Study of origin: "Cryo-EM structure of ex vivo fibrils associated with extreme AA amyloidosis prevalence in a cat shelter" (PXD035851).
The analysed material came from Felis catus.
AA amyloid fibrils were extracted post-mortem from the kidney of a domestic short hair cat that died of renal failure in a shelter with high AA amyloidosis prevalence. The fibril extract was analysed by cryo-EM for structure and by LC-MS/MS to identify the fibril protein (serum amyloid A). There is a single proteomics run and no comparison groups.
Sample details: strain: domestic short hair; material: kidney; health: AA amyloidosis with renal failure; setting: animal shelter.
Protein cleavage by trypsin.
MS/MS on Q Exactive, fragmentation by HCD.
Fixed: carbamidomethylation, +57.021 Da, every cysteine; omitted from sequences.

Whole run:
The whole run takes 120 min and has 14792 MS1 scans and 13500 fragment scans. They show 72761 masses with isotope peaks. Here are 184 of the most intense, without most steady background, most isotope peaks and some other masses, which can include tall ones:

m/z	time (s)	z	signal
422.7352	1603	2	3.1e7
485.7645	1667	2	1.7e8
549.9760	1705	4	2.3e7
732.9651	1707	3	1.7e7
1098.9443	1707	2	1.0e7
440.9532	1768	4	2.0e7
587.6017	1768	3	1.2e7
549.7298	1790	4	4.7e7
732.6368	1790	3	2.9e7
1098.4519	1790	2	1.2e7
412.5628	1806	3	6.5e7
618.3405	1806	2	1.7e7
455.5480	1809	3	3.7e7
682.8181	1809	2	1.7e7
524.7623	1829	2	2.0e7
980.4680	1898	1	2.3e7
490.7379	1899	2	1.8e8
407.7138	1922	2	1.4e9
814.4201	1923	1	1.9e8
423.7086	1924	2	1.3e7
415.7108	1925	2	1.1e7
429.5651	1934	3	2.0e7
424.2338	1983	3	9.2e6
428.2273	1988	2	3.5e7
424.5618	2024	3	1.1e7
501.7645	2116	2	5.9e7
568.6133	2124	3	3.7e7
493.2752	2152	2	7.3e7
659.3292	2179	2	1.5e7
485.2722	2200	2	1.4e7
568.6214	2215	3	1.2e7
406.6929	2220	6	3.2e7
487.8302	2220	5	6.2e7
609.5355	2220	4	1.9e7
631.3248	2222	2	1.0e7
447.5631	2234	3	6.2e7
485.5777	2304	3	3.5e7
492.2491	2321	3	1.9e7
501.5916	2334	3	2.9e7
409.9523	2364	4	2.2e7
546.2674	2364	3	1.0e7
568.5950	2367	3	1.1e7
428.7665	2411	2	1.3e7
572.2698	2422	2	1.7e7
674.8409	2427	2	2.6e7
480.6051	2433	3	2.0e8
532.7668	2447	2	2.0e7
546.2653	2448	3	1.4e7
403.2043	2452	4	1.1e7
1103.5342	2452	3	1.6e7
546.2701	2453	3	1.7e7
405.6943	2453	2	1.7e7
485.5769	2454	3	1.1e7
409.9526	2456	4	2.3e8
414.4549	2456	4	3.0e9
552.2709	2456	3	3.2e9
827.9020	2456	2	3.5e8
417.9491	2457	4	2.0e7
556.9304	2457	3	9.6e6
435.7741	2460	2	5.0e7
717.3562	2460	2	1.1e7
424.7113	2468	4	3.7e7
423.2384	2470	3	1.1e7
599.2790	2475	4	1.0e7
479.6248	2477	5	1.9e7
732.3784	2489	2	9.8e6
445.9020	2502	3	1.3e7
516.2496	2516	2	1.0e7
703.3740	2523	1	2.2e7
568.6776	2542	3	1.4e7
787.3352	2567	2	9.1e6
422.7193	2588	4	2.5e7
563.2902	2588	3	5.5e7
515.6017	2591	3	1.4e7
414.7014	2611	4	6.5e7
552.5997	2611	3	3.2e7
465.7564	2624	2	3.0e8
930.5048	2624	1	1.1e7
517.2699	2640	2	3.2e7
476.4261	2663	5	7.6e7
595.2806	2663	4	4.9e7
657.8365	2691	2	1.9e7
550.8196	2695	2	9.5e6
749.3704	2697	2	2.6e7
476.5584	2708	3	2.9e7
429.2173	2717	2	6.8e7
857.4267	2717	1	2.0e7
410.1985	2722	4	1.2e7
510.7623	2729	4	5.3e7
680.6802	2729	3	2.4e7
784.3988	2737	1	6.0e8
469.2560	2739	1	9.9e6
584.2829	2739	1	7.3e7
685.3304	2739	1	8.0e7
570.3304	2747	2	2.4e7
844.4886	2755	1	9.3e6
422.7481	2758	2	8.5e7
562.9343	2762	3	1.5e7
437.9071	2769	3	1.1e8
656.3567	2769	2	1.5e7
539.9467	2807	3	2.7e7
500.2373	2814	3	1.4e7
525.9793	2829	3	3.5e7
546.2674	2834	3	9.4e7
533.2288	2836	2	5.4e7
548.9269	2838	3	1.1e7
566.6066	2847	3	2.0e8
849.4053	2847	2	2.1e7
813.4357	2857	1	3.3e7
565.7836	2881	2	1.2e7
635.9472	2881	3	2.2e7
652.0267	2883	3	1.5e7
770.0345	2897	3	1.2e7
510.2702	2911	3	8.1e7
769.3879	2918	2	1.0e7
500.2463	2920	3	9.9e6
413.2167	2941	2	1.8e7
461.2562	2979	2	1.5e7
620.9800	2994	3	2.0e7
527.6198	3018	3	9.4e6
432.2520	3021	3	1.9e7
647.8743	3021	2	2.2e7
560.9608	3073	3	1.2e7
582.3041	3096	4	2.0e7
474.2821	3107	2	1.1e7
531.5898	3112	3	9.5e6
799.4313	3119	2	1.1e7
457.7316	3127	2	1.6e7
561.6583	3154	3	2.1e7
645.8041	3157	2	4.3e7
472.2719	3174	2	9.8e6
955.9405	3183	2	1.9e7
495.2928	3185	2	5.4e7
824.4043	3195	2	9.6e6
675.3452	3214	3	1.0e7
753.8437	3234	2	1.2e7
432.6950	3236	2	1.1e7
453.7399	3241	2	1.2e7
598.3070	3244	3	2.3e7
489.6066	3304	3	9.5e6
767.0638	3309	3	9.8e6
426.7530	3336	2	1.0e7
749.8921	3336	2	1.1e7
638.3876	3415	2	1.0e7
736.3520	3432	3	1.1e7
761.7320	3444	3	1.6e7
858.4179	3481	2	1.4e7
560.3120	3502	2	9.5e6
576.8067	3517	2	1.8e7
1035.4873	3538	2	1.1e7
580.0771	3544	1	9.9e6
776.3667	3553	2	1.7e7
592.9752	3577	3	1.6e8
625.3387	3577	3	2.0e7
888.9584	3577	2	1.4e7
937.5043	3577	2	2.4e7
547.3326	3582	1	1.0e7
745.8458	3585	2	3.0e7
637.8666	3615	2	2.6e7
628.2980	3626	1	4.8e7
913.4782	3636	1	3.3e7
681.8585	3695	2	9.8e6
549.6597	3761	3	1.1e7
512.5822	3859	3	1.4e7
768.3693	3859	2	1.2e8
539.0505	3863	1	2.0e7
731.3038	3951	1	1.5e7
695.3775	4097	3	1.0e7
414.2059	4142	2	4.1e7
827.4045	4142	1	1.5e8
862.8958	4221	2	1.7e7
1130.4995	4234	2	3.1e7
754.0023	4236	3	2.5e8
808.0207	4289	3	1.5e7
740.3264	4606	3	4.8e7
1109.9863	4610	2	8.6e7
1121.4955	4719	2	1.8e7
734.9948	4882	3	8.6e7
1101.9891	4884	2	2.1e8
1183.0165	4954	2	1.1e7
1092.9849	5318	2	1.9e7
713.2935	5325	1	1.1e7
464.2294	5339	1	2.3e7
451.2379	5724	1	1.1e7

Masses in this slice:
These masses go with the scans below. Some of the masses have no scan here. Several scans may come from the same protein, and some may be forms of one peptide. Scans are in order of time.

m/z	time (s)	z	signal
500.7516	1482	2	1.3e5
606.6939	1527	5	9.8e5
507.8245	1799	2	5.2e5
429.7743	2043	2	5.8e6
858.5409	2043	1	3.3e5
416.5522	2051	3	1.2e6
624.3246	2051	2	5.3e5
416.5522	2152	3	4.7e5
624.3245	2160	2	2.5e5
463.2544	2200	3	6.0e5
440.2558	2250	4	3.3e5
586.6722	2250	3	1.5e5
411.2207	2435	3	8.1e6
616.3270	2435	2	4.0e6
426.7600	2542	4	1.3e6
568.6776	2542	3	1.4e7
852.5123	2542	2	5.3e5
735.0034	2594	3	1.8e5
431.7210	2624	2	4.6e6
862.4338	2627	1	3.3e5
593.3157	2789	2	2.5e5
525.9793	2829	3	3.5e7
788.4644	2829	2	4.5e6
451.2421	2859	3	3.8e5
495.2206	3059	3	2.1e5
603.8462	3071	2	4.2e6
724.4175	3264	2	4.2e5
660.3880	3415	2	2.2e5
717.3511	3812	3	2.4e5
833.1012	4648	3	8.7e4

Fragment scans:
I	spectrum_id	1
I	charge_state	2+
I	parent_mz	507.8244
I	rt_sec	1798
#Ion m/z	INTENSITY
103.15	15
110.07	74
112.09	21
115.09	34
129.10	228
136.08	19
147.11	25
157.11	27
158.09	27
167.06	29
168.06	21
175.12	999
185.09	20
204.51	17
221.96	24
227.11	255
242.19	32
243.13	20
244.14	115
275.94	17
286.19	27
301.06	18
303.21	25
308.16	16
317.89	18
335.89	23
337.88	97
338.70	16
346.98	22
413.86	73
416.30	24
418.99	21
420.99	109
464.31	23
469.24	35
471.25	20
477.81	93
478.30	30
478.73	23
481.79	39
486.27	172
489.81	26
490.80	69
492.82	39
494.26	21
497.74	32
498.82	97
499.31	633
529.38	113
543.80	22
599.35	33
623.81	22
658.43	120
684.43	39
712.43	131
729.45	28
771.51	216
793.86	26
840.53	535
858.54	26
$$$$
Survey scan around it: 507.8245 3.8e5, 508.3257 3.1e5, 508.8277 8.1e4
Best candidate: SRIEILKR (firm)
Peak identities:
- 112.09: imm(R-NH3)
- 157.11: y1-H2O
- 158.09: y1-NH3
- 175.12: y1
- 227.11: b2-NH3
- 242.19: int. LK
- 243.13: int. IE
- 244.14: b2
- 286.19: y2-NH3
- 303.21: y2
- 416.30: y3
- 464.31: y7++
- 469.24: b4-NH3
- 486.27: b4
- 498.82: p-H2O++
- 499.31: p-NH3++
- 529.38: y4
- 599.35: b5
- 658.43: y5
- 712.43: b6
- 771.51: y6
- 840.53: b7

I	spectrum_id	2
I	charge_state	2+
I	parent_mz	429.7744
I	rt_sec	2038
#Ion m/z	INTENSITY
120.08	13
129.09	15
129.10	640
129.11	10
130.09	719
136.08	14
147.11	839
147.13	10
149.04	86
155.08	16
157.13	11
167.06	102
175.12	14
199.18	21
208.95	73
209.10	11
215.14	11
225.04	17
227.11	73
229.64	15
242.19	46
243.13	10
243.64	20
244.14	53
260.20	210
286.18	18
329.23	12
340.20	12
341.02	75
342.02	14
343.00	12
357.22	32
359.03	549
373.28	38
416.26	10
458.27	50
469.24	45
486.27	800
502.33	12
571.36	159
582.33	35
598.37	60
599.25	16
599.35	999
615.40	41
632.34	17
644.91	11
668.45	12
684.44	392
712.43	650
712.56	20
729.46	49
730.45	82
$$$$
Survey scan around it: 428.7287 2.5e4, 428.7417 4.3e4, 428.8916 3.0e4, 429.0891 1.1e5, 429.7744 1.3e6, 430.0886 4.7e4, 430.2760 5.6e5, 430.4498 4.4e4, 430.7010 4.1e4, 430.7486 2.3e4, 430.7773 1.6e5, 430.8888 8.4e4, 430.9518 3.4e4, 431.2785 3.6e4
Compared with scan 1, this peptide measures about 156.10 Da lighter. Shared peaks include scan 1's b2, b4, b5 and b6. Shifted by that mass: scan 1's y2 to 147.11 (y1 here), y3 to 260.20 (y2 here), y4 to 373.28 (y3 here), y5 to 502.33 (y4 here), y6 to 615.40 (y5 here).
Best candidate: SRIEILK (firm)
Peak identities:
- 129.10: y1-H2O
- 130.09: y1-NH3
- 147.11: y1
- 215.14: int. IE-CO
- 227.11: b2-NH3
- 242.19: y2-H2O
- 243.13: int. IE
- 243.64: b4++
- 244.14: b2
- 260.20: y2
- 329.23: a3
- 340.20: b3-NH3
- 357.22: b3
- 373.28: y3
- 458.27: a4
- 469.24: b4-NH3
- 486.27: b4
- 502.33: y4
- 571.36: a5
- 582.33: b5-NH3
- 599.35: b5
- 615.40: y5
- 684.44: a6
- 712.43: b6

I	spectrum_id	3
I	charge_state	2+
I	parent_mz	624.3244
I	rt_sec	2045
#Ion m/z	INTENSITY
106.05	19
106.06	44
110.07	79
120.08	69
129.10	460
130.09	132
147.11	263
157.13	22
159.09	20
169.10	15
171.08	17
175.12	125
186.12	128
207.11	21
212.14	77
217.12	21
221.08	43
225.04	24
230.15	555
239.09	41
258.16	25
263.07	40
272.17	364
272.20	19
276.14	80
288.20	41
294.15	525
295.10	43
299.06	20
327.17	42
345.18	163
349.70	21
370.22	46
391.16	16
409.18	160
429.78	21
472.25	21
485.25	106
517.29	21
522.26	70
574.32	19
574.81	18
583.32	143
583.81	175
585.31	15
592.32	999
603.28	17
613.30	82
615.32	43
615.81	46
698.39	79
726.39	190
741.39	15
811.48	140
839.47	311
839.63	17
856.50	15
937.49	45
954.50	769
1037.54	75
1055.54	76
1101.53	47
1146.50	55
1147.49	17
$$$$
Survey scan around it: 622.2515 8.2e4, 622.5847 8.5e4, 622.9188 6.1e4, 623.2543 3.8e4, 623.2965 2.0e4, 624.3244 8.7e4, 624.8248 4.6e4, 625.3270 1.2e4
Best candidate: NVRDQLIDM(+15.99)K (firm)
Peak identities:
- 129.10: y1-H2O
- 130.09: y1-NH3
- 147.11: y1
- 186.12: a2
- 230.15: y2-CH4SO
- 263.07: int. DM(+15.99)
- 276.14: y2-H2O
- 294.15: y2
- 345.18: y3-CH4SO
- 370.22: b3
- 391.16: y3-H2O
- 409.18: y3
- 485.25: b4
- 522.26: y4
- 585.31: a5
- 592.32: p-CH4SO++
- 613.30: b5
- 615.32: p-H2O++
- 615.81: p-NH3++
- 698.39: a6
- 726.39: b6
- 811.48: a7
- 839.47: b7
- 954.50: b8
- 1037.54: b9-CH4SO
- 1101.53: b9

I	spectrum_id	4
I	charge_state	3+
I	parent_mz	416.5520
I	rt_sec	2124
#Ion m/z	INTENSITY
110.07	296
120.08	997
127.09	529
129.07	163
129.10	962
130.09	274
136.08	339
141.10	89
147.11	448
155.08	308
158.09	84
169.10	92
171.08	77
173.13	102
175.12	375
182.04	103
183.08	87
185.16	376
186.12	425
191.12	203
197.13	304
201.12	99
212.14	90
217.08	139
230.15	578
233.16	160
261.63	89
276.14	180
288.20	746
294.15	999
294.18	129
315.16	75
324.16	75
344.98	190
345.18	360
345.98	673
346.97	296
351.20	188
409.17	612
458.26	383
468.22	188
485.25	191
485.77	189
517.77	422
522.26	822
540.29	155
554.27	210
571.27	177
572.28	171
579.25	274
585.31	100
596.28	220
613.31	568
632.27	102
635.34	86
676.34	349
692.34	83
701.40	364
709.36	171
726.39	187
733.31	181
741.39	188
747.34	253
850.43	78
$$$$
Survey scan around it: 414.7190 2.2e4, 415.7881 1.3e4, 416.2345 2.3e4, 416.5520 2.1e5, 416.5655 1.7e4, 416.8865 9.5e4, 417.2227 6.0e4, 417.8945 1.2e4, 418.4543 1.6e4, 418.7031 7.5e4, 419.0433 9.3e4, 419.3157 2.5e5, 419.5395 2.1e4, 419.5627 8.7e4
Same neutral mass as scan 3, in a different charge state. The peaks in common include that scan's b4, b5, b6, y1, y2, y3 and y4.
Best candidate: NVRDQLIDM(+15.99)K (firm)
Peak identities:
- 129.10: y1-H2O
- 130.09: y1-NH3
- 147.11: y1
- 186.12: a2
- 230.15: y2-CH4SO
- 261.63: y4++
- 276.14: y2-H2O
- 294.15: y2
- 345.18: y3-CH4SO
- 409.17: y3
- 458.26: y4-CH4SO
- 468.22: b4-NH3
- 485.25: b4
- 485.77: y8-CH4SO++
- 517.77: y8++
- 522.26: y4
- 585.31: a5
- 596.28: b5-NH3
- 613.31: b5
- 635.34: y5
- 709.36: b6-NH3
- 726.39: b6

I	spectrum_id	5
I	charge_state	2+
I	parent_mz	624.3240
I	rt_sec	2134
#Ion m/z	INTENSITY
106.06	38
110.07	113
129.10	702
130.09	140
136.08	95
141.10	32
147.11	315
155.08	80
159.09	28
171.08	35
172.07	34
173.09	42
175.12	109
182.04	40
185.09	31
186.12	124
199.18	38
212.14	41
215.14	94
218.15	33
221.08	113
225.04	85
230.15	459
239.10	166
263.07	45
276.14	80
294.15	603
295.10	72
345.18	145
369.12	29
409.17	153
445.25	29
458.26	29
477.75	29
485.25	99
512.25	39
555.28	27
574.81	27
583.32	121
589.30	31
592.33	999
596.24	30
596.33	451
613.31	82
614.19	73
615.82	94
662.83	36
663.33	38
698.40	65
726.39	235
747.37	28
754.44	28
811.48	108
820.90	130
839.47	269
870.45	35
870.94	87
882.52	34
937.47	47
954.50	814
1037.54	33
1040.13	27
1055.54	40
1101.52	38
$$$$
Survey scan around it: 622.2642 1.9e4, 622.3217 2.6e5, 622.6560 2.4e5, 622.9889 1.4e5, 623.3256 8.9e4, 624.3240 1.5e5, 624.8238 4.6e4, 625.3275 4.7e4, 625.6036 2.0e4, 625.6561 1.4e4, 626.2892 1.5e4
Same neutral mass as scan 4, in a different charge state and at about the same time. Recurring here: that scan's b4, b5, b6, y1, y2 and y3.
Best candidate: NVRDQLIDM(+15.99)K (firm)
Peak identities:
- 129.10: y1-H2O
- 130.09: y1-NH3
- 147.11: y1
- 186.12: a2
- 230.15: y2-CH4SO
- 276.14: y2-H2O
- 294.15: y2
- 345.18: y3-CH4SO
- 409.17: y3
- 458.26: y4-CH4SO
- 477.75: b8++
- 485.25: b4
- 592.33: p-CH4SO++
- 613.31: b5
- 615.82: p-NH3++
- 698.40: a6
- 726.39: b6
- 811.48: a7
- 839.47: b7
- 937.47: b8-NH3
- 954.50: b8
- 1037.54: b9-CH4SO
- 1101.52: b9

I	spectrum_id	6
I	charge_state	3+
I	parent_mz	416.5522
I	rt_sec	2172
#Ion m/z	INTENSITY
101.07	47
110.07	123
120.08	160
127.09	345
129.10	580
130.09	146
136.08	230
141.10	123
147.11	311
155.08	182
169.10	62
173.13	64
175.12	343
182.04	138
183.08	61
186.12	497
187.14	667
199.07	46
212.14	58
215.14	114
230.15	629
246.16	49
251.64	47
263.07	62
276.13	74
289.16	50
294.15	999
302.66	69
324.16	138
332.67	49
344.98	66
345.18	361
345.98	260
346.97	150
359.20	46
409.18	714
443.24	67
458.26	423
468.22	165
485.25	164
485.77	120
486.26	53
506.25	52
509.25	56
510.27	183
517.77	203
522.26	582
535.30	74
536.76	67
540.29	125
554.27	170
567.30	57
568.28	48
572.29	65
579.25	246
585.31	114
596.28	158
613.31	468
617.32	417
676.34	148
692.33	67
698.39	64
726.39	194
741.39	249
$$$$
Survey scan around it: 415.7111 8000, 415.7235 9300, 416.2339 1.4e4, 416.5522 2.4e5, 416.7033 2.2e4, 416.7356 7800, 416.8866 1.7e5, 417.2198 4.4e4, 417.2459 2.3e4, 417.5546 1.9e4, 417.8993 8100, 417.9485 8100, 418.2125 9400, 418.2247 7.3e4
The same neutral mass as scan 3, in a different charge state, but 2 min later. Shared peaks include that scan's b4, b5, b6, y1, y2, y3 and y4.
Best candidate: NVRDQLIDM(+15.99)K (firm)
Peak identities:
- 101.07: imm(Q)
- 129.10: y1-H2O
- 130.09: y1-NH3
- 147.11: y1
- 186.12: a2
- 230.15: y2-CH4SO
- 294.15: y2
- 345.18: y3-CH4SO
- 409.18: y3
- 458.26: y4-CH4SO
- 468.22: b4-NH3
- 485.25: b4
- 485.77: y8-CH4SO++
- 509.25: y8-NH3++
- 517.77: y8++
- 522.26: y4
- 535.30: y9-CH4SO++
- 567.30: y9++
- 585.31: a5
- 596.28: b5-NH3
- 613.31: b5
- 698.39: a6
- 726.39: b6

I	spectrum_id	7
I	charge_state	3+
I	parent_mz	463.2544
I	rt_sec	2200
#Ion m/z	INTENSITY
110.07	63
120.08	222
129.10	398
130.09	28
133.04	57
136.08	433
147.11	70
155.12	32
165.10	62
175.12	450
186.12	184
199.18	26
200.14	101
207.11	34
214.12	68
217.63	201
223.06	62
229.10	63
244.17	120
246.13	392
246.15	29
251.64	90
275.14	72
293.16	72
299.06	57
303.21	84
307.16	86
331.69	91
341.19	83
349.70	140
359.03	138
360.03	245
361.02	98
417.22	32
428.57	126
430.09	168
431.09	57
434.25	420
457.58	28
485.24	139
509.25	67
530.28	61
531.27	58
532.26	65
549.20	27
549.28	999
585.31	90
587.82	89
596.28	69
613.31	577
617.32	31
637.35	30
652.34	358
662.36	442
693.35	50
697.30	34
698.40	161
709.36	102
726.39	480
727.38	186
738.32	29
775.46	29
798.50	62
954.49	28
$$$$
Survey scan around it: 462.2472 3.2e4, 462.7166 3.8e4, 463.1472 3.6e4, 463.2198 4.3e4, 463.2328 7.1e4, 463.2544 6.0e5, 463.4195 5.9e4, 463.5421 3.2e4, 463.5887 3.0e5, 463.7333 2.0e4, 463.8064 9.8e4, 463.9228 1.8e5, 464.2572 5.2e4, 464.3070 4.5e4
Compared with scan 6, the neutral mass is about 140.11 Da heavier. Recurring here: that scan's b4, b5 and b6. Shifted by that mass, divided by the ion's charge: scan 6's y2 to 434.25 (y3 here), y3 to 549.28 (y4 here), y4 to 662.36 (y5 here), y8++ to 587.82 (y9++ here), y9++ to 637.35 (y10++ here).
Best candidate: NVRDQLIDMKR (firm)
Peak identities:
- 175.12: y1
- 186.12: a2
- 214.12: b2
- 217.63: y3++
- 275.14: y4++
- 303.21: y2
- 307.16: b5++
- 331.69: y5++
- 417.22: y3-NH3
- 434.25: y3
- 457.58: p-NH3+++
- 485.24: b4
- 531.27: y4-H2O
- 532.26: y4-NH3
- 549.28: y4
- 585.31: a5
- 587.82: y9++
- 596.28: b5-NH3
- 613.31: b5
- 637.35: y10++
- 662.36: y5
- 698.40: a6
- 709.36: b6-NH3
- 726.39: b6
- 775.46: y6

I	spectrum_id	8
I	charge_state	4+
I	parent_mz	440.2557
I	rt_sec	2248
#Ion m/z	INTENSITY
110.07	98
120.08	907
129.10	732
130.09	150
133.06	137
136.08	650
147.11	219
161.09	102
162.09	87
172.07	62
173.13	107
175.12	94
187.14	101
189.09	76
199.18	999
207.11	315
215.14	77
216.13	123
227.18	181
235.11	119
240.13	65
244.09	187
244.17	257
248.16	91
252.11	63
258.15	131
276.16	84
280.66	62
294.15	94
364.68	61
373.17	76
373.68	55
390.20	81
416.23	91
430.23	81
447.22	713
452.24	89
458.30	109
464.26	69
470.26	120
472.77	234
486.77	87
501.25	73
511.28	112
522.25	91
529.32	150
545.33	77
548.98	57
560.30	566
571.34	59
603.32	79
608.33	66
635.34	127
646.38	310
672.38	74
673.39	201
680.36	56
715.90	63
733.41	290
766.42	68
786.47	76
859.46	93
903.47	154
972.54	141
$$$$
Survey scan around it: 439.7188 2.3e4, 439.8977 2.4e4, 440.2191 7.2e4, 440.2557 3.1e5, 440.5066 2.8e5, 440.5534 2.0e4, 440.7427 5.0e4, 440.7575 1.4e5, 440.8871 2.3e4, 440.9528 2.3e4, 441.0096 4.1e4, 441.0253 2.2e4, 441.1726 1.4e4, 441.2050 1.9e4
Best candidate: LITSKGDKELLIGNEK (firm)
Peak identities:
- 129.10: y1-H2O
- 130.09: y1-NH3
- 147.11: y1
- 161.09: int. TS-CO
- 172.07: int. GN
- 187.14: int. IT-CO
- 189.09: int. TS
- 199.18: a2
- 215.14: int. IT
- 216.13: int. SK
- 227.18: b2
- 244.09: int. NE
- 258.15: y2-H2O
- 276.16: y2
- 280.66: y5++
- 373.17: y3-NH3
- 390.20: y3
- 447.22: y4
- 486.77: b9++
- 511.28: y14+++
- 548.98: y15+++
- 560.30: y5
- 608.33: y11++
- 672.38: y12++
- 673.39: y6
- 715.90: y13++
- 733.41: b14-NH3++
- 766.42: y14++
- 786.47: y7
- 972.54: b9

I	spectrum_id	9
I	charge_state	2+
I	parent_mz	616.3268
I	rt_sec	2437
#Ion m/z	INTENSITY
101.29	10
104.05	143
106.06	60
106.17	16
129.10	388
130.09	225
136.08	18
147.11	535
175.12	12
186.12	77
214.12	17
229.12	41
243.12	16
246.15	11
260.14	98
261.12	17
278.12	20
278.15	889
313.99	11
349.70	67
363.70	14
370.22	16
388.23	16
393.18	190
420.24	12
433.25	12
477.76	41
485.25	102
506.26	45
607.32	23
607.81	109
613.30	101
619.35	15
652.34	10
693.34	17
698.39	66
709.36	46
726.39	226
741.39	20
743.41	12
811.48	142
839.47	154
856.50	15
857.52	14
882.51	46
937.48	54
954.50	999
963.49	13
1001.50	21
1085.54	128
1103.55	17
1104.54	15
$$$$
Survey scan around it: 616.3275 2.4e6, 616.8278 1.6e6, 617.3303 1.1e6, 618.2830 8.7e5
Compared with scan 5, this peptide measures about 15.99 Da lighter. Recurring here: that scan's b4, b5, b6, b7, b8, b8++ and y1. Shifted by that mass: scan 5's b9 to 1085.54, y2 to 278.15, y3 to 393.18.
Best candidate: NVRDQLIDMK (firm)
Peak identities:
- 104.05: imm(M)
- 129.10: y1-H2O
- 130.09: y1-NH3
- 147.11: y1
- 186.12: a2
- 214.12: b2
- 229.12: int. ID
- 260.14: y2-H2O
- 261.12: y2-NH3
- 278.15: y2
- 363.70: b6++
- 370.22: b3
- 393.18: y3
- 420.24: b7++
- 477.76: b8++
- 485.25: b4
- 506.26: y4
- 607.32: p-H2O++
- 607.81: p-NH3++
- 613.30: b5
- 619.35: y5
- 698.39: a6
- 709.36: b6-NH3
- 726.39: b6
- 811.48: a7
- 839.47: b7
- 937.48: b8-NH3
- 954.50: b8
- 1001.50: y8-NH3
- 1085.54: b9

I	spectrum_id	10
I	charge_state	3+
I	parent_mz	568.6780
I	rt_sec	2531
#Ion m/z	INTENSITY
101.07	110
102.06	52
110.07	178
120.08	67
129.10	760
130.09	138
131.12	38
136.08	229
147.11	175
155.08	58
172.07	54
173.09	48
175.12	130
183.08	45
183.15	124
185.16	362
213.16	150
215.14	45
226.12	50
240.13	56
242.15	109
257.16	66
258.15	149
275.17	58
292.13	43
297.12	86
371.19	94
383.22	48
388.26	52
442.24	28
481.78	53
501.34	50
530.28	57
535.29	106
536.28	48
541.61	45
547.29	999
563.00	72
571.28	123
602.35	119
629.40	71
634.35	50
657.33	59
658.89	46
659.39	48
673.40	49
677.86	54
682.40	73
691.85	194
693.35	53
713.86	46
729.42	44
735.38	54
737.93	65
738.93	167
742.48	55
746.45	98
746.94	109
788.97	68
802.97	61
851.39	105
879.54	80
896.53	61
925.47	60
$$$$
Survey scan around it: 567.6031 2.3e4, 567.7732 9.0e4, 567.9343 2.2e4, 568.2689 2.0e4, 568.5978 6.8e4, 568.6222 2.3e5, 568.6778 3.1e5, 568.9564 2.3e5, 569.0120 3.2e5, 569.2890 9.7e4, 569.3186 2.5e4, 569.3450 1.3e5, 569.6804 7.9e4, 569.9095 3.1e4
Best candidate: KVLEQVQHIQLLQK (firm)
Peak identities:
- 101.07: imm(Q)
- 102.06: imm(E)
- 110.07: imm(H)
- 129.10: y1-H2O
- 130.09: y1-NH3
- 147.11: y1
- 257.16: y2-H2O
- 275.17: y2
- 388.26: y3
- 481.78: b8++
- 501.34: y4
- 563.00: p-NH3+++
- 602.35: b10++
- 629.40: y5
- 658.89: b11++
- 659.39: b11++ isotope
- 682.40: y11++
- 738.93: y12++
- 742.48: y6
- 879.54: y7

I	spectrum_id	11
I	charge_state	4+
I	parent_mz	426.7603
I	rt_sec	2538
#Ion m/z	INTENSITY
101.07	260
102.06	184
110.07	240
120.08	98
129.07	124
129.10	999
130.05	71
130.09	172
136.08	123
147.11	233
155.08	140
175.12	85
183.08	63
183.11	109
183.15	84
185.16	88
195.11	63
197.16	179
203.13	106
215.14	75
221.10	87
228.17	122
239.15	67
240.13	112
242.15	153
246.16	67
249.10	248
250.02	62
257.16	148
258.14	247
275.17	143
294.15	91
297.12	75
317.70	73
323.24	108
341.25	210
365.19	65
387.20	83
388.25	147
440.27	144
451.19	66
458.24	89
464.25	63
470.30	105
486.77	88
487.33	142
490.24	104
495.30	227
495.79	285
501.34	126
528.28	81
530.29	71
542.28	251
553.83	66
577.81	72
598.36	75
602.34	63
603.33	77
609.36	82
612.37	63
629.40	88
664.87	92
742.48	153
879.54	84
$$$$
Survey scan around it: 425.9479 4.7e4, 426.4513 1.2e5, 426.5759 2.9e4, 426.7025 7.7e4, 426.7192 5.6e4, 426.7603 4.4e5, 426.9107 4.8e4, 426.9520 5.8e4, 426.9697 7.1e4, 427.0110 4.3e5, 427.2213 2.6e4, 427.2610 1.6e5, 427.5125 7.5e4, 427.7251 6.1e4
Same neutral mass as scan 10, at another charge and at about the same time. Recurring here: that scan's b10++, y1, y2, y3, y4, y5, y6 and y7.
Best candidate: KVLEQVQHIQLLQK (firm)
Peak identities:
- 101.07: imm(Q)
- 102.06: imm(E)
- 110.07: imm(H)
- 129.10: y1-H2O
- 130.09: y1-NH3
- 147.11: y1
- 228.17: b2
- 257.16: y2-H2O
- 258.14: y2-NH3
- 275.17: y2
- 323.24: b3-H2O
- 341.25: b3
- 365.19: int. VQH
- 388.25: y3
- 440.27: y7++
- 470.30: b4
- 495.79: y8-NH3++
- 501.34: y4
- 553.83: y9++
- 598.36: b5
- 602.34: b10++
- 609.36: y10-NH3++
- 612.37: y5-NH3
- 629.40: y5
- 742.48: y6
- 879.54: y7

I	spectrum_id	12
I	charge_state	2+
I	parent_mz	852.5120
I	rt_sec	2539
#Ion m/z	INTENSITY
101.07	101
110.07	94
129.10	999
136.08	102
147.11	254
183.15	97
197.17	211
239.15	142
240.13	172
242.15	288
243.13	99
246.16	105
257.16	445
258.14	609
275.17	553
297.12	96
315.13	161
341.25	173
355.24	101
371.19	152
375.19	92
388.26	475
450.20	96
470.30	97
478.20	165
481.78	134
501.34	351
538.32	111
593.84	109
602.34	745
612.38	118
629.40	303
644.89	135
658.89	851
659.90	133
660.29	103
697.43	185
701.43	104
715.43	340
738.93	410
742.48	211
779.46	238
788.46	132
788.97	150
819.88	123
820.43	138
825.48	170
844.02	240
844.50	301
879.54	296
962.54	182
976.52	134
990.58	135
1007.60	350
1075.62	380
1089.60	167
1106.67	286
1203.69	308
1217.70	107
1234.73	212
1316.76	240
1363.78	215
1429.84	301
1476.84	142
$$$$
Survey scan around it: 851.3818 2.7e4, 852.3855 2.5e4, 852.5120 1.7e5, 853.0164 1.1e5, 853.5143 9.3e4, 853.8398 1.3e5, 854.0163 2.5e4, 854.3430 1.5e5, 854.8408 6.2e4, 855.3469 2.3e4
Same neutral mass as scan 11, at another charge and at about the same time. Shared peaks include scan 11's b10++, y1, y2, y3, y4, y5, y6 and y7.
Best candidate: KVLEQVQHIQLLQK (firm)
Peak identities:
- 101.07: imm(Q)
- 110.07: imm(H)
- 129.10: y1-H2O
- 147.11: y1
- 242.15: int. IQ
- 243.13: int. LE
- 257.16: y2-H2O
- 258.14: y2-NH3
- 275.17: y2
- 341.25: b3
- 355.24: int. IQL
- 371.19: int. LEQ
- 388.26: y3
- 470.30: b4
- 481.78: b8++
- 501.34: y4
- 538.32: b9++
- 593.84: b10-NH3++
- 602.34: b10++
- 629.40: y5
- 658.89: b11++
- 697.43: b6
- 715.43: b12++
- 738.93: y12++
- 742.48: y6
- 779.46: b13++
- 788.46: y13++
- 788.97: y13++ isotope
- 825.48: b7
- 879.54: y7
- 962.54: b8
- 990.58: y8-NH3
- 1007.60: y8
- 1075.62: b9
- 1106.67: y9
- 1203.69: b10
- 1217.70: y10-NH3
- 1234.73: y10
- 1316.76: b11
- 1363.78: y11
- 1429.84: b12
- 1476.84: y12

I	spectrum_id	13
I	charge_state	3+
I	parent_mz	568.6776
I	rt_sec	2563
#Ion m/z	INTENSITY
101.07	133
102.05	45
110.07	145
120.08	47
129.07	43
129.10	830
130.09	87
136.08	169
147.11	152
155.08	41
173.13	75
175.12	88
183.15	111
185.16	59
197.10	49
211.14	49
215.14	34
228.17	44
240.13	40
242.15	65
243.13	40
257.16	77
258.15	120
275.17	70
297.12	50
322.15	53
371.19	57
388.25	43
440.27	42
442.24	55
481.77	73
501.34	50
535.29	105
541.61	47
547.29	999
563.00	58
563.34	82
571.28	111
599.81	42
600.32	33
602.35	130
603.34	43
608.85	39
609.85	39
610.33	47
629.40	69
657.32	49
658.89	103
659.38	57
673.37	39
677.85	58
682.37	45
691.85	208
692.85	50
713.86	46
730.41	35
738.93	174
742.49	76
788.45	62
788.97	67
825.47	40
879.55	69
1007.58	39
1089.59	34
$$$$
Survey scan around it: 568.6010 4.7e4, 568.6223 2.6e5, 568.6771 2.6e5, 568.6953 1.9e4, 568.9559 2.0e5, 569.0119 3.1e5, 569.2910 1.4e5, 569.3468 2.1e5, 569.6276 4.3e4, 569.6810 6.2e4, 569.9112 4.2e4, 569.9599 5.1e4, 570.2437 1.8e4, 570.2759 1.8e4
The same neutral mass as scan 11, at another charge and at about the same time. Recurring here: scan 11's y1, y2, y3, y4, y5, y6, y7 and y7++.
Best candidate: KVLEQVQHIQLLQK (firm)
Peak identities:
- 101.07: imm(Q)
- 102.05: imm(E)
- 110.07: imm(H)
- 129.10: y1-H2O
- 130.09: y1-NH3
- 147.11: y1
- 211.14: b2-NH3
- 228.17: b2
- 257.16: y2-H2O
- 275.17: y2
- 371.19: int. LEQ
- 388.25: y3
- 440.27: y7++
- 481.77: b8++
- 501.34: y4
- 563.00: p-NH3+++
- 602.35: b10++
- 629.40: y5
- 658.89: b11++
- 673.37: y11-H2O++
- 682.37: y11++
- 730.41: y12-NH3++
- 738.93: y12++
- 742.49: y6
- 788.45: y13++
- 825.47: b7
- 879.55: y7
- 1007.58: y8

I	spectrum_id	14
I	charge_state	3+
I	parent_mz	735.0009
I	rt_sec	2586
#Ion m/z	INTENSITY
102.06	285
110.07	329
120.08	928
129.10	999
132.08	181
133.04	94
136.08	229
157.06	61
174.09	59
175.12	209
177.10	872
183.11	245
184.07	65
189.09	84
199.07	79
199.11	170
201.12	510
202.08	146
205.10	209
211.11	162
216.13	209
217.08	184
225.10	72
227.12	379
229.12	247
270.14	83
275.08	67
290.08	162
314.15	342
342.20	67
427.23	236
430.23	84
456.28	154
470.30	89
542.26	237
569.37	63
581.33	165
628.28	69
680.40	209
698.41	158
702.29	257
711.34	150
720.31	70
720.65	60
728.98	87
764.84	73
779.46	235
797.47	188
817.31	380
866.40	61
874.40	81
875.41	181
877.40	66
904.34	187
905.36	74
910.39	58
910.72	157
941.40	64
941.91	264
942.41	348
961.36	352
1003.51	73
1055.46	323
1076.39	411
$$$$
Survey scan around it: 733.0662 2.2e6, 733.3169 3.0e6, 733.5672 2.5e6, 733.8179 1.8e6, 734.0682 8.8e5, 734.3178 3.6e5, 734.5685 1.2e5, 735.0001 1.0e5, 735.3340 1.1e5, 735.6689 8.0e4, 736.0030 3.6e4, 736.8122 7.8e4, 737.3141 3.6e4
Best candidate: EVIKEVVNSEDGSDCDLSHA (firm)
Peak identities:
- 102.06: a1
- 110.07: imm(H)
- 133.04: imm(C(cam))
- 174.09: int. NS-CO
- 184.07: int. NS-H2O
- 189.09: int. SE-CO
- 199.07: int. SE-H2O
- 201.12: a2
- 202.08: int. NS
- 211.11: b2-H2O
- 217.08: int. SE
- 225.10: int. SH
- 227.12: y2
- 229.12: b2
- 314.15: y3
- 342.20: b3
- 427.23: y4
- 456.28: int. KEVV
- 470.30: b4
- 542.26: y5
- 581.33: b5-H2O
- 680.40: b6-H2O
- 698.41: b6
- 702.29: y6
- 779.46: b7-H2O
- 797.47: b7
- 817.31: y7
- 904.34: y8
- 961.36: y9
- 1076.39: y10

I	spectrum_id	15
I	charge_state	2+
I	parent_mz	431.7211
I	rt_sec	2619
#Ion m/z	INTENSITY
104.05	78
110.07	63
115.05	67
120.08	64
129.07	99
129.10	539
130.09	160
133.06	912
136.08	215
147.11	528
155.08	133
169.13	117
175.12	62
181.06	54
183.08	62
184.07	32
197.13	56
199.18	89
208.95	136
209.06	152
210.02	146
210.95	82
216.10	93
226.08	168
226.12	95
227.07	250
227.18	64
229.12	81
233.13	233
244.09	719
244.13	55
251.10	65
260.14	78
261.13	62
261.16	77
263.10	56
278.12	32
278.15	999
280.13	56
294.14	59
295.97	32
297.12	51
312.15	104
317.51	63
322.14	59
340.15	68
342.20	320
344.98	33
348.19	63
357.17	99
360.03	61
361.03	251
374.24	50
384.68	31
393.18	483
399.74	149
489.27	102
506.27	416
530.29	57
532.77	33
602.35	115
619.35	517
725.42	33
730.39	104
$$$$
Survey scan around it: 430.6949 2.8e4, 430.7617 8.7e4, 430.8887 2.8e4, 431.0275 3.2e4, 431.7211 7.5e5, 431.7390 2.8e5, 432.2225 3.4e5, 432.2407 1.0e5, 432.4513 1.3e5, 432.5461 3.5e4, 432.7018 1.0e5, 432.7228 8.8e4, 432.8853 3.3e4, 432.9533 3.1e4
Relative to scan 9, the neutral mass is about 369.21 Da lighter. Recurring here: scan 9's y1, y2, y3, y4 and y5. Shifted by that mass: scan 9's b5 to 244.09 (b2 here), b6 to 357.17 (b3 here).
Best candidate: DQLIDMK (firm)
Peak identities:
- 104.05: imm(M)
- 129.10: y1-H2O
- 130.09: y1-NH3
- 147.11: y1
- 199.18: int. LI-CO
- 216.10: a2
- 226.08: b2-H2O
- 227.07: b2-NH3
- 227.18: int. LI
- 229.12: int. ID
- 244.09: b2
- 260.14: y2-H2O
- 261.13: y2-NH3
- 278.15: y2
- 340.15: b3-NH3
- 342.20: int. LID
- 357.17: b3
- 393.18: y3
- 506.27: y4
- 619.35: y5
- 730.39: y6-NH3

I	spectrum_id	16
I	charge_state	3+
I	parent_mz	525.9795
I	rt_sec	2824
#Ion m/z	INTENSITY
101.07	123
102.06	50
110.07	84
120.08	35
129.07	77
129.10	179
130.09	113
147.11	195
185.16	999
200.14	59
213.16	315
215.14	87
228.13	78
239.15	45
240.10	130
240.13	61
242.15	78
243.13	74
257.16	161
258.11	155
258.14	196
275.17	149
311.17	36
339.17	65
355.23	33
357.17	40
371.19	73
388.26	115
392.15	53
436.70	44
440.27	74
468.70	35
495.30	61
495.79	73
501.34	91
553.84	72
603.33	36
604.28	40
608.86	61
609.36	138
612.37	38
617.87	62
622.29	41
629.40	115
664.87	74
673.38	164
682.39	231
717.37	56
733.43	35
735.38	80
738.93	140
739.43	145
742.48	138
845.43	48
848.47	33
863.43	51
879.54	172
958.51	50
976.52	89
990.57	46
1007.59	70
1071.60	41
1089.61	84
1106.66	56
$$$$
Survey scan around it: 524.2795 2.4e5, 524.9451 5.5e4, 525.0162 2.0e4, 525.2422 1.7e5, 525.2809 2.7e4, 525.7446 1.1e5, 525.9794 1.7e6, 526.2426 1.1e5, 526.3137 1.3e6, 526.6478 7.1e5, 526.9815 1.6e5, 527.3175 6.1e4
Against scan 12, the neutral mass is about 128.09 Da lighter. Shared peaks include that scan's y3, y4, y5, y6, y7, y8, y9 and y12++. Shifted by that mass: that scan's b3 to 213.16 (b2 here).
Best candidate: VLEQVQHIQLLQK (firm)
Peak identities:
- 101.07: imm(Q)
- 102.06: imm(E)
- 110.07: imm(H)
- 129.10: y1-H2O
- 130.09: y1-NH3
- 147.11: y1
- 185.16: a2
- 200.14: int. QV-CO
- 213.16: b2
- 215.14: int. LE-CO
- 228.13: int. QV
- 240.10: int. EQ-H2O
- 242.15: int. IQ
- 243.13: int. LE
- 257.16: y2-H2O
- 258.11: int. EQ
- 258.14: y2-NH3
- 275.17: y2
- 339.17: int. EQV-H2O
- 355.23: int. IQL
- 357.17: int. EQV
- 371.19: int. LEQ
- 388.26: y3
- 440.27: y7++
- 495.79: y8-NH3++
- 501.34: y4
- 553.84: y9++
- 609.36: y10-NH3++
- 612.37: y5-NH3
- 617.87: y10++
- 629.40: y5
- 673.38: y11-H2O++
- 682.39: y11++
- 738.93: y12++
- 739.43: y12++ isotope
- 742.48: y6
- 879.54: y7
- 990.57: y8-NH3
- 1007.59: y8
- 1106.66: y9

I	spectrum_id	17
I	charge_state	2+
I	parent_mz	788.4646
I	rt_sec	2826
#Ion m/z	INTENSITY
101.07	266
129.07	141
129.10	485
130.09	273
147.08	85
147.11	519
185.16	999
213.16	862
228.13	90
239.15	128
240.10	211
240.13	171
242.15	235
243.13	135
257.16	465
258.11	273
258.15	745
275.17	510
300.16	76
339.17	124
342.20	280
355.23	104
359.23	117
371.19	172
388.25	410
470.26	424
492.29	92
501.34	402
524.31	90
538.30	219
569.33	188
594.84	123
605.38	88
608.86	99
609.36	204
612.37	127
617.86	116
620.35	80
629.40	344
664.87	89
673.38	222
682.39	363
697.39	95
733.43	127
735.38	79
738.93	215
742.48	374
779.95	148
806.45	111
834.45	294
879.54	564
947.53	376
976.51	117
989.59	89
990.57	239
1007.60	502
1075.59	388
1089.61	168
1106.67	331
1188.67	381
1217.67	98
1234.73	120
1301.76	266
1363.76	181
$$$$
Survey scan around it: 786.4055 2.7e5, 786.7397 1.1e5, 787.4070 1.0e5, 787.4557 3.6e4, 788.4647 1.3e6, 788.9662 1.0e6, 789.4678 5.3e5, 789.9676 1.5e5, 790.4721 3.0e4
Same neutral mass as scan 16, at another charge and at about the same time. The peaks in common include that scan's y5, y6, y7, y8, y9, y10++, y11++ and y12++.
Best candidate: VLEQVQHIQLLQK (firm)
Peak identities:
- 101.07: imm(Q)
- 129.10: y1-H2O
- 130.09: y1-NH3
- 147.11: y1
- 185.16: a2
- 213.16: b2
- 228.13: int. QV
- 240.10: int. EQ-H2O
- 242.15: int. IQ
- 243.13: int. LE
- 257.16: y2-H2O
- 258.11: int. EQ
- 258.15: y2-NH3
- 275.17: y2
- 342.20: b3
- 355.23: int. IQL
- 371.19: int. LEQ
- 388.25: y3
- 470.26: b4
- 492.29: int. HIQL
- 501.34: y4
- 538.30: b9++
- 569.33: b5
- 594.84: b10++
- 609.36: y10-NH3++
- 612.37: y5-NH3
- 617.86: y10++
- 629.40: y5
- 673.38: y11-H2O++
- 682.39: y11++
- 697.39: b6
- 738.93: y12++
- 742.48: y6
- 779.95: p-NH3++
- 806.45: a7
- 834.45: b7
- 879.54: y7
- 947.53: b8
- 990.57: y8-NH3
- 1007.60: y8
- 1075.59: b9
- 1106.67: y9
- 1188.67: b10
- 1234.73: y10
- 1301.76: b11
- 1363.76: y11

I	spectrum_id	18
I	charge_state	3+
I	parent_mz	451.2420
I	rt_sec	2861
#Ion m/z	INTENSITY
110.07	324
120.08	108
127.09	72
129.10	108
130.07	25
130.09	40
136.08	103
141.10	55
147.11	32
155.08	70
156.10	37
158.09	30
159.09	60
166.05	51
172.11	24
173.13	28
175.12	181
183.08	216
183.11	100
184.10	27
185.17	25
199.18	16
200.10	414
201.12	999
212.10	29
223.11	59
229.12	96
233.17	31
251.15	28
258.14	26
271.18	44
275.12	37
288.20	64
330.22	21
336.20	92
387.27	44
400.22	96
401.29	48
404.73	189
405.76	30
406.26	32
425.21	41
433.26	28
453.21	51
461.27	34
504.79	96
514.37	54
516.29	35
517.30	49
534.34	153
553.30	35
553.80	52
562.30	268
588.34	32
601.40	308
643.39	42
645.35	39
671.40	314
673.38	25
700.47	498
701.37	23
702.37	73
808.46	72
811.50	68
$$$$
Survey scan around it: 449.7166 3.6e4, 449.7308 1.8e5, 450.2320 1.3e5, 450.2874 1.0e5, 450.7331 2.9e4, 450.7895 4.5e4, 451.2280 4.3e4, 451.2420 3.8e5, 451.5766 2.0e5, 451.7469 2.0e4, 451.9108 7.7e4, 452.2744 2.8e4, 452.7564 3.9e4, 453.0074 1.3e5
Best candidate: DLDSLHHFVLR (firm)
Peak identities:
- 110.07: imm(H)
- 120.08: imm(F)
- 158.09: y1-NH3
- 175.12: y1
- 201.12: a2
- 229.12: b2
- 251.15: int. LH
- 271.18: y2-NH3
- 275.12: int. HH
- 288.20: y2
- 336.20: y5++
- 387.27: y3
- 404.73: y6++
- 453.21: int. DSLH
- 461.27: y7++
- 504.79: y8++
- 534.34: y4
- 553.30: y9-H2O++
- 562.30: y9++
- 671.40: y5
- 808.46: y6
Likely co-fragmented peptide: AQVSLLIR, 2+, precursor 450.29. Ions: b2 200.10, y3 401.29, y4 514.37, y5 601.40, y6 700.47

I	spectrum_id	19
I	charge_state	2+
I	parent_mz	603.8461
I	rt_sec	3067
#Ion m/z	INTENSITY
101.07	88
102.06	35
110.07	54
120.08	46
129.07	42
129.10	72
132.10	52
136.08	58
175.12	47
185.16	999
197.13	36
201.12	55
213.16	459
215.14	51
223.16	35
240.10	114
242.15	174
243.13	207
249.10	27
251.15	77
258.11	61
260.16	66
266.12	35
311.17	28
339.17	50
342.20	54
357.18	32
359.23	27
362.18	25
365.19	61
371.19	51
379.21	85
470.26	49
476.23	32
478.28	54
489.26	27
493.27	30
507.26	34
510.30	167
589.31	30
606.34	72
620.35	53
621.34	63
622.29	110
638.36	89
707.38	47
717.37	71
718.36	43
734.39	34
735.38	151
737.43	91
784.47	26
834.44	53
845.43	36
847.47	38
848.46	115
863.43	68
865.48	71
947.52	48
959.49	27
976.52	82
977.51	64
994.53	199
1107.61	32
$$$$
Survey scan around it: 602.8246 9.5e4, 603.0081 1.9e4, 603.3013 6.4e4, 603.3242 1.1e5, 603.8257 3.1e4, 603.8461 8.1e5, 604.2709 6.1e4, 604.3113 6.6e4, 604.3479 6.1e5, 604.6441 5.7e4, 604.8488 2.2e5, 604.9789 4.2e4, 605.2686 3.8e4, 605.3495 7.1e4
Against scan 17, the neutral mass is about 369.24 Da lighter. Shared peaks include that scan's b2, b3, b4 and b7. Moved by the same mass: that scan's y4 to 132.10 (y1 here), y5 to 260.16 (y2 here), y7 to 510.30 (y4 here), y8 to 638.36 (y5 here), y9 to 737.43 (y6 here).
Best candidate: VLEQVQHIQL (firm)
Peak identities:
- 101.07: imm(Q)
- 102.06: imm(E)
- 110.07: imm(H)
- 132.10: y1
- 185.16: a2
- 213.16: b2
- 223.16: int. HI-CO
- 240.10: int. EQ-H2O
- 242.15: y2-H2O
- 243.13: y2-NH3
- 251.15: int. HI
- 258.11: int. EQ
- 260.16: y2
- 266.12: int. QH
- 311.17: y5-NH3++
- 339.17: int. EQV-H2O
- 342.20: b3
- 357.18: int. EQV
- 365.19: int. VQH
- 371.19: int. LEQ
- 379.21: int. QHI
- 470.26: b4
- 478.28: int. VQHI
- 489.26: y8-NH3++
- 493.27: y4-NH3
- 507.26: int. QHIQ
- 510.30: y4
- 621.34: y5-NH3
- 638.36: y5
- 737.43: y6
- 834.44: b7
- 848.46: y7-NH3
- 865.48: y7
- 976.52: y8-H2O
- 977.51: y8-NH3
- 994.53: y8
- 1107.61: y9

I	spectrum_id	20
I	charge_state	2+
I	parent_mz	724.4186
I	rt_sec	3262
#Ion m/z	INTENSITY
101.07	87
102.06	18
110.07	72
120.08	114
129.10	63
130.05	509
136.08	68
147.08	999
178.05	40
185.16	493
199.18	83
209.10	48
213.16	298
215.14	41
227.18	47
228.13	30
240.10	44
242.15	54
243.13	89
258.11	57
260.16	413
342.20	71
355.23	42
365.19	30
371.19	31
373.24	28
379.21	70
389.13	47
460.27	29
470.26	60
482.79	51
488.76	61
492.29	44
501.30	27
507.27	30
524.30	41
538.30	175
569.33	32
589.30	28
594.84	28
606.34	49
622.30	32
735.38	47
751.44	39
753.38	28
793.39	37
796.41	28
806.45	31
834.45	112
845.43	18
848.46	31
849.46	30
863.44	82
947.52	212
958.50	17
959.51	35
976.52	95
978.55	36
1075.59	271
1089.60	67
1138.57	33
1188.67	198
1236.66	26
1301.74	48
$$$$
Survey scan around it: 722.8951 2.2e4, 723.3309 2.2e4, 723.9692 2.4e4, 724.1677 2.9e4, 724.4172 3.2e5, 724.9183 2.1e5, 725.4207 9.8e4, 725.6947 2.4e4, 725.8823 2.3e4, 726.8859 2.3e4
Against scan 17, this peptide measures about 128.09 Da lighter. Shared peaks include scan 17's b4, b5, b7, b8, b9, b9++, b10 and b10++. Moved by the same mass: scan 17's y2 to 147.08 (y1 here), y3 to 260.16 (y2 here), y4 to 373.24 (y3 here), y5 to 501.30 (y4 here), y7 to 751.44 (y6 here).
Best candidate: VLEQVQHIQLLQ (firm)
Peak identities:
- 101.07: imm(Q)
- 102.06: imm(E)
- 110.07: imm(H)
- 130.05: y1-NH3
- 147.08: y1
- 185.16: a2
- 199.18: int. LL-CO
- 213.16: b2
- 227.18: int. LL
- 228.13: int. QV
- 240.10: int. EQ-H2O
- 242.15: y2-H2O
- 243.13: y2-NH3
- 258.11: int. EQ
- 260.16: y2
- 342.20: b3
- 355.23: y3-H2O
- 365.19: int. VQH
- 371.19: int. LEQ
- 373.24: y3
- 379.21: int. QHI
- 470.26: b4
- 492.29: int. HIQL
- 501.30: y4
- 507.27: int. QHIQ
- 538.30: b9++
- 569.33: b5
- 594.84: b10++
- 751.44: y6
- 806.45: a7
- 834.45: b7
- 947.52: b8
- 1075.59: b9
- 1089.60: y9-NH3
- 1188.67: b10

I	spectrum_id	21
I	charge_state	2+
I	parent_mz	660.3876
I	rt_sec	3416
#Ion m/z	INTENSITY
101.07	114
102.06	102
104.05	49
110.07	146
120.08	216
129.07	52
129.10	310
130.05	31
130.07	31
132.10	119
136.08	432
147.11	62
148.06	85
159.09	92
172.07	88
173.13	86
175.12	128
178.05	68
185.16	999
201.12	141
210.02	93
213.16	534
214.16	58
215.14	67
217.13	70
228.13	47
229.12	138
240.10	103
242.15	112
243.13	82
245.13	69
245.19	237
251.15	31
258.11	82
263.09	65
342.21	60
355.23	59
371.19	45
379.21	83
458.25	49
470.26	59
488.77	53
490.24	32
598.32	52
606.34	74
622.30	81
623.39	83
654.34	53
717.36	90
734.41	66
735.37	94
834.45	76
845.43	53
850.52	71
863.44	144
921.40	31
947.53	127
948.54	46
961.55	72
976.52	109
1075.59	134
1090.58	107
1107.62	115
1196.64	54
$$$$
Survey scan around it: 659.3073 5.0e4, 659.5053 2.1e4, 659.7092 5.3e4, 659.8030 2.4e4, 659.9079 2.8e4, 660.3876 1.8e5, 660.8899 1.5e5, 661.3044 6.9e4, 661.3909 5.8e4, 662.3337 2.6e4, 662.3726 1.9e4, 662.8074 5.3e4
Against scan 19, the neutral mass is about 113.08 Da heavier. Shared peaks include scan 19's b2, b3, b4, b7 and y1. Shifted by that mass: that scan's y4 to 623.39 (y5 here), y6 to 850.52 (y7 here), y8 to 1107.62 (y9 here).
Best candidate: VLEQVQHIQLL (firm)
Peak identities:
- 101.07: imm(Q)
- 102.06: imm(E)
- 110.07: imm(H)
- 132.10: y1
- 185.16: a2
- 213.16: b2
- 215.14: int. LE-CO
- 228.13: int. QV
- 240.10: int. EQ-H2O
- 242.15: int. IQ
- 243.13: int. LE
- 245.19: y2
- 251.15: int. HI
- 258.11: int. EQ
- 342.21: b3
- 355.23: y3-H2O
- 371.19: int. LEQ
- 379.21: int. QHI
- 470.26: b4
- 623.39: y5
- 834.45: b7
- 850.52: y7
- 947.53: b8
- 961.55: y8-NH3
- 1075.59: b9
- 1090.58: y9-NH3
- 1107.62: y9

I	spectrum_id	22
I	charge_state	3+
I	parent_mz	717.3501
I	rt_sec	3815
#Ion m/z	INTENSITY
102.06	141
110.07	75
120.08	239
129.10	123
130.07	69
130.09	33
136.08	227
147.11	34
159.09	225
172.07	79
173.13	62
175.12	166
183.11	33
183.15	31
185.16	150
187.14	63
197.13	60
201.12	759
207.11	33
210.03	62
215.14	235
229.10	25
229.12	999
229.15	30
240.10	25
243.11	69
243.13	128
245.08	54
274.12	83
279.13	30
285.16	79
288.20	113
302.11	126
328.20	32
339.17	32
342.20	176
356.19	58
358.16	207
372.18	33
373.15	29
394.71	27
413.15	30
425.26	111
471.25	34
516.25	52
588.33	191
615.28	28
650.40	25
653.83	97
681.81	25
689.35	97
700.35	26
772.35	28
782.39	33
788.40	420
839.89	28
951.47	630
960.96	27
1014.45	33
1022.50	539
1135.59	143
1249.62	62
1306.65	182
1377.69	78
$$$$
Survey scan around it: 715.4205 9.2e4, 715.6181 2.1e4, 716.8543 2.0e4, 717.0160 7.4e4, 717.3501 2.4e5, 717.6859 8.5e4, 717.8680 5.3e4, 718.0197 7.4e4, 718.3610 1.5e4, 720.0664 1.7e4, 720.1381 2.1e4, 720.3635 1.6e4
Best candidate: VELEDWAGNLAYAEYHLR with an M+1 precursor (firm)
Peak identities:
- 102.06: imm(E)
- 110.07: imm(H)
- 136.08: imm(Y)
- 159.09: imm(W)
- 172.07: int. GN
- 175.12: y1
- 201.12: a2
- 215.14: int. EL-CO
- 229.12: b2
- 243.11: int. AGN
- 243.13: int. EL
- 245.08: int. ED
- 274.12: int. DW-CO
- 285.16: int. GNL
- 288.20: y2
- 302.11: int. DW
- 342.20: b3
- 356.19: int. AGNL
- 358.16: int. LED
- 372.18: int. ELE
- 373.15: int. DWA
- 394.71: y6++
- 425.26: y3
- 471.25: b4
- 588.33: y4
- 653.83: y11++
- 689.35: y12++
- 700.35: y5-NH3
- 772.35: b6
- 782.39: y13++
- 788.40: y6
- 839.89: y14++
- 951.47: y7
- 960.96: y16++
- 1014.45: b9
- 1022.50: y8
- 1135.59: y9
- 1249.62: y10
- 1306.65: y11
- 1377.69: y12

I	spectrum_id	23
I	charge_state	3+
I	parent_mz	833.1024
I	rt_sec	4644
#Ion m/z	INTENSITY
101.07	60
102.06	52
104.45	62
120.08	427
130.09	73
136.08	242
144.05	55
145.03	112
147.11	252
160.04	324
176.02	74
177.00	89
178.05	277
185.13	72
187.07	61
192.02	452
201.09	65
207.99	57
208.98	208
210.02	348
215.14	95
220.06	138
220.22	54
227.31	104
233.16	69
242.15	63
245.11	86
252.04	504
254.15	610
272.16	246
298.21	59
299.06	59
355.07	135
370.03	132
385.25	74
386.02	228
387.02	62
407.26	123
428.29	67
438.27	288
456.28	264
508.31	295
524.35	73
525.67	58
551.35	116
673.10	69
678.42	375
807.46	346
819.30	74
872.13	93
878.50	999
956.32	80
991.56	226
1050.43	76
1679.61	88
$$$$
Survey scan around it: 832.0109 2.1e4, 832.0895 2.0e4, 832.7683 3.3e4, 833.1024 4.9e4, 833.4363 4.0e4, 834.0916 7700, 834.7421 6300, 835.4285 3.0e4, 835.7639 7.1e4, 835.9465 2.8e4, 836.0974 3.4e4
Best candidate: GTLLALTENNFDDTIAEGITFIK with an M+1 precursor (good)
Peak identities:
- 102.06: imm(E)
- 120.08: imm(F)
- 130.09: y1-NH3
- 147.11: y1
- 185.13: int. LA
- 187.07: int. EG
- 201.09: int. AE
- 215.14: int. TL
- 254.15: b3-H2O
- 272.16: b3
- 298.21: int. LLA
- 385.25: b4
- 407.26: y3
- 438.27: b5-H2O
- 456.28: b5
- 508.31: y4
- 551.35: b6-H2O
- 678.42: y6
- 807.46: y7
- 878.50: y8

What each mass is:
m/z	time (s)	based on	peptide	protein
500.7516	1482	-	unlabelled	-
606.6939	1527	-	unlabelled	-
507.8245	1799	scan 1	SRIEILKR	FGA
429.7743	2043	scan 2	SRIEILK	FGA
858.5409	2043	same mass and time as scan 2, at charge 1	SRIEILK	FGA
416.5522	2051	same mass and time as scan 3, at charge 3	NVRDQLIDM(+15.99)K	FGA
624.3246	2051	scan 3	NVRDQLIDM(+15.99)K	FGA
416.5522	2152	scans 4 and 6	NVRDQLIDM(+15.99)K	FGA
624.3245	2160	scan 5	NVRDQLIDM(+15.99)K	FGA
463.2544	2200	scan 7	NVRDQLIDMKR	FGA
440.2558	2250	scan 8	LITSKGDKELLIGNEK	FGA
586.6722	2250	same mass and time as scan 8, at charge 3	LITSKGDKELLIGNEK	FGA
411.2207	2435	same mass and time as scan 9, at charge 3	NVRDQLIDMK	FGA
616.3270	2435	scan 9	NVRDQLIDMK	FGA
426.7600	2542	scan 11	KVLEQVQHIQLLQK	FGA
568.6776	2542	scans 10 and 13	KVLEQVQHIQLLQK	FGA
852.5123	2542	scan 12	KVLEQVQHIQLLQK	FGA
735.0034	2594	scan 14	EVIKEVVNSEDGSDCDLSHA	FGA
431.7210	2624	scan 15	DQLIDMK	FGA
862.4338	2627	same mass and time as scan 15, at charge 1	DQLIDMK	FGA
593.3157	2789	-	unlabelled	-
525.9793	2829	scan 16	VLEQVQHIQLLQK	FGA
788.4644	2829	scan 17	VLEQVQHIQLLQK	FGA
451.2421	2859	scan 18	DLDSLHHFVLR	TXNDC5
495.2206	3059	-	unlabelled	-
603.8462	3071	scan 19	VLEQVQHIQL	FGA
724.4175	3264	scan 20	VLEQVQHIQLLQ	FGA
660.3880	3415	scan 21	VLEQVQHIQLL	FGA
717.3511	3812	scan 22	VELEDWAGNLAYAEYHLR with an M+1 precursor	FGA
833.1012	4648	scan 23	GTLLALTENNFDDTIAEGITFIK with an M+1 precursor	TXNDC5

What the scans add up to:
- Scans 1, 2, 3, 4, 5, 6, 7, 8, 9, 10, 11, 12, 13, 14, 15, 16, 17, 19, 20, 21 and 22: 13 peptides of Fibrinogen alpha chain (FGA, A0ABI7Z0H7). These scans cover residues 136-168, 477-492, 521-540 and 757-774 of its 901 residues.
- Scans 18 and 23: 2 peptides of protein disulfide-isomerase (TXNDC5, A0ABI7XHH0). These scans cover residues 324-346 and 418-428 of its 434 residues.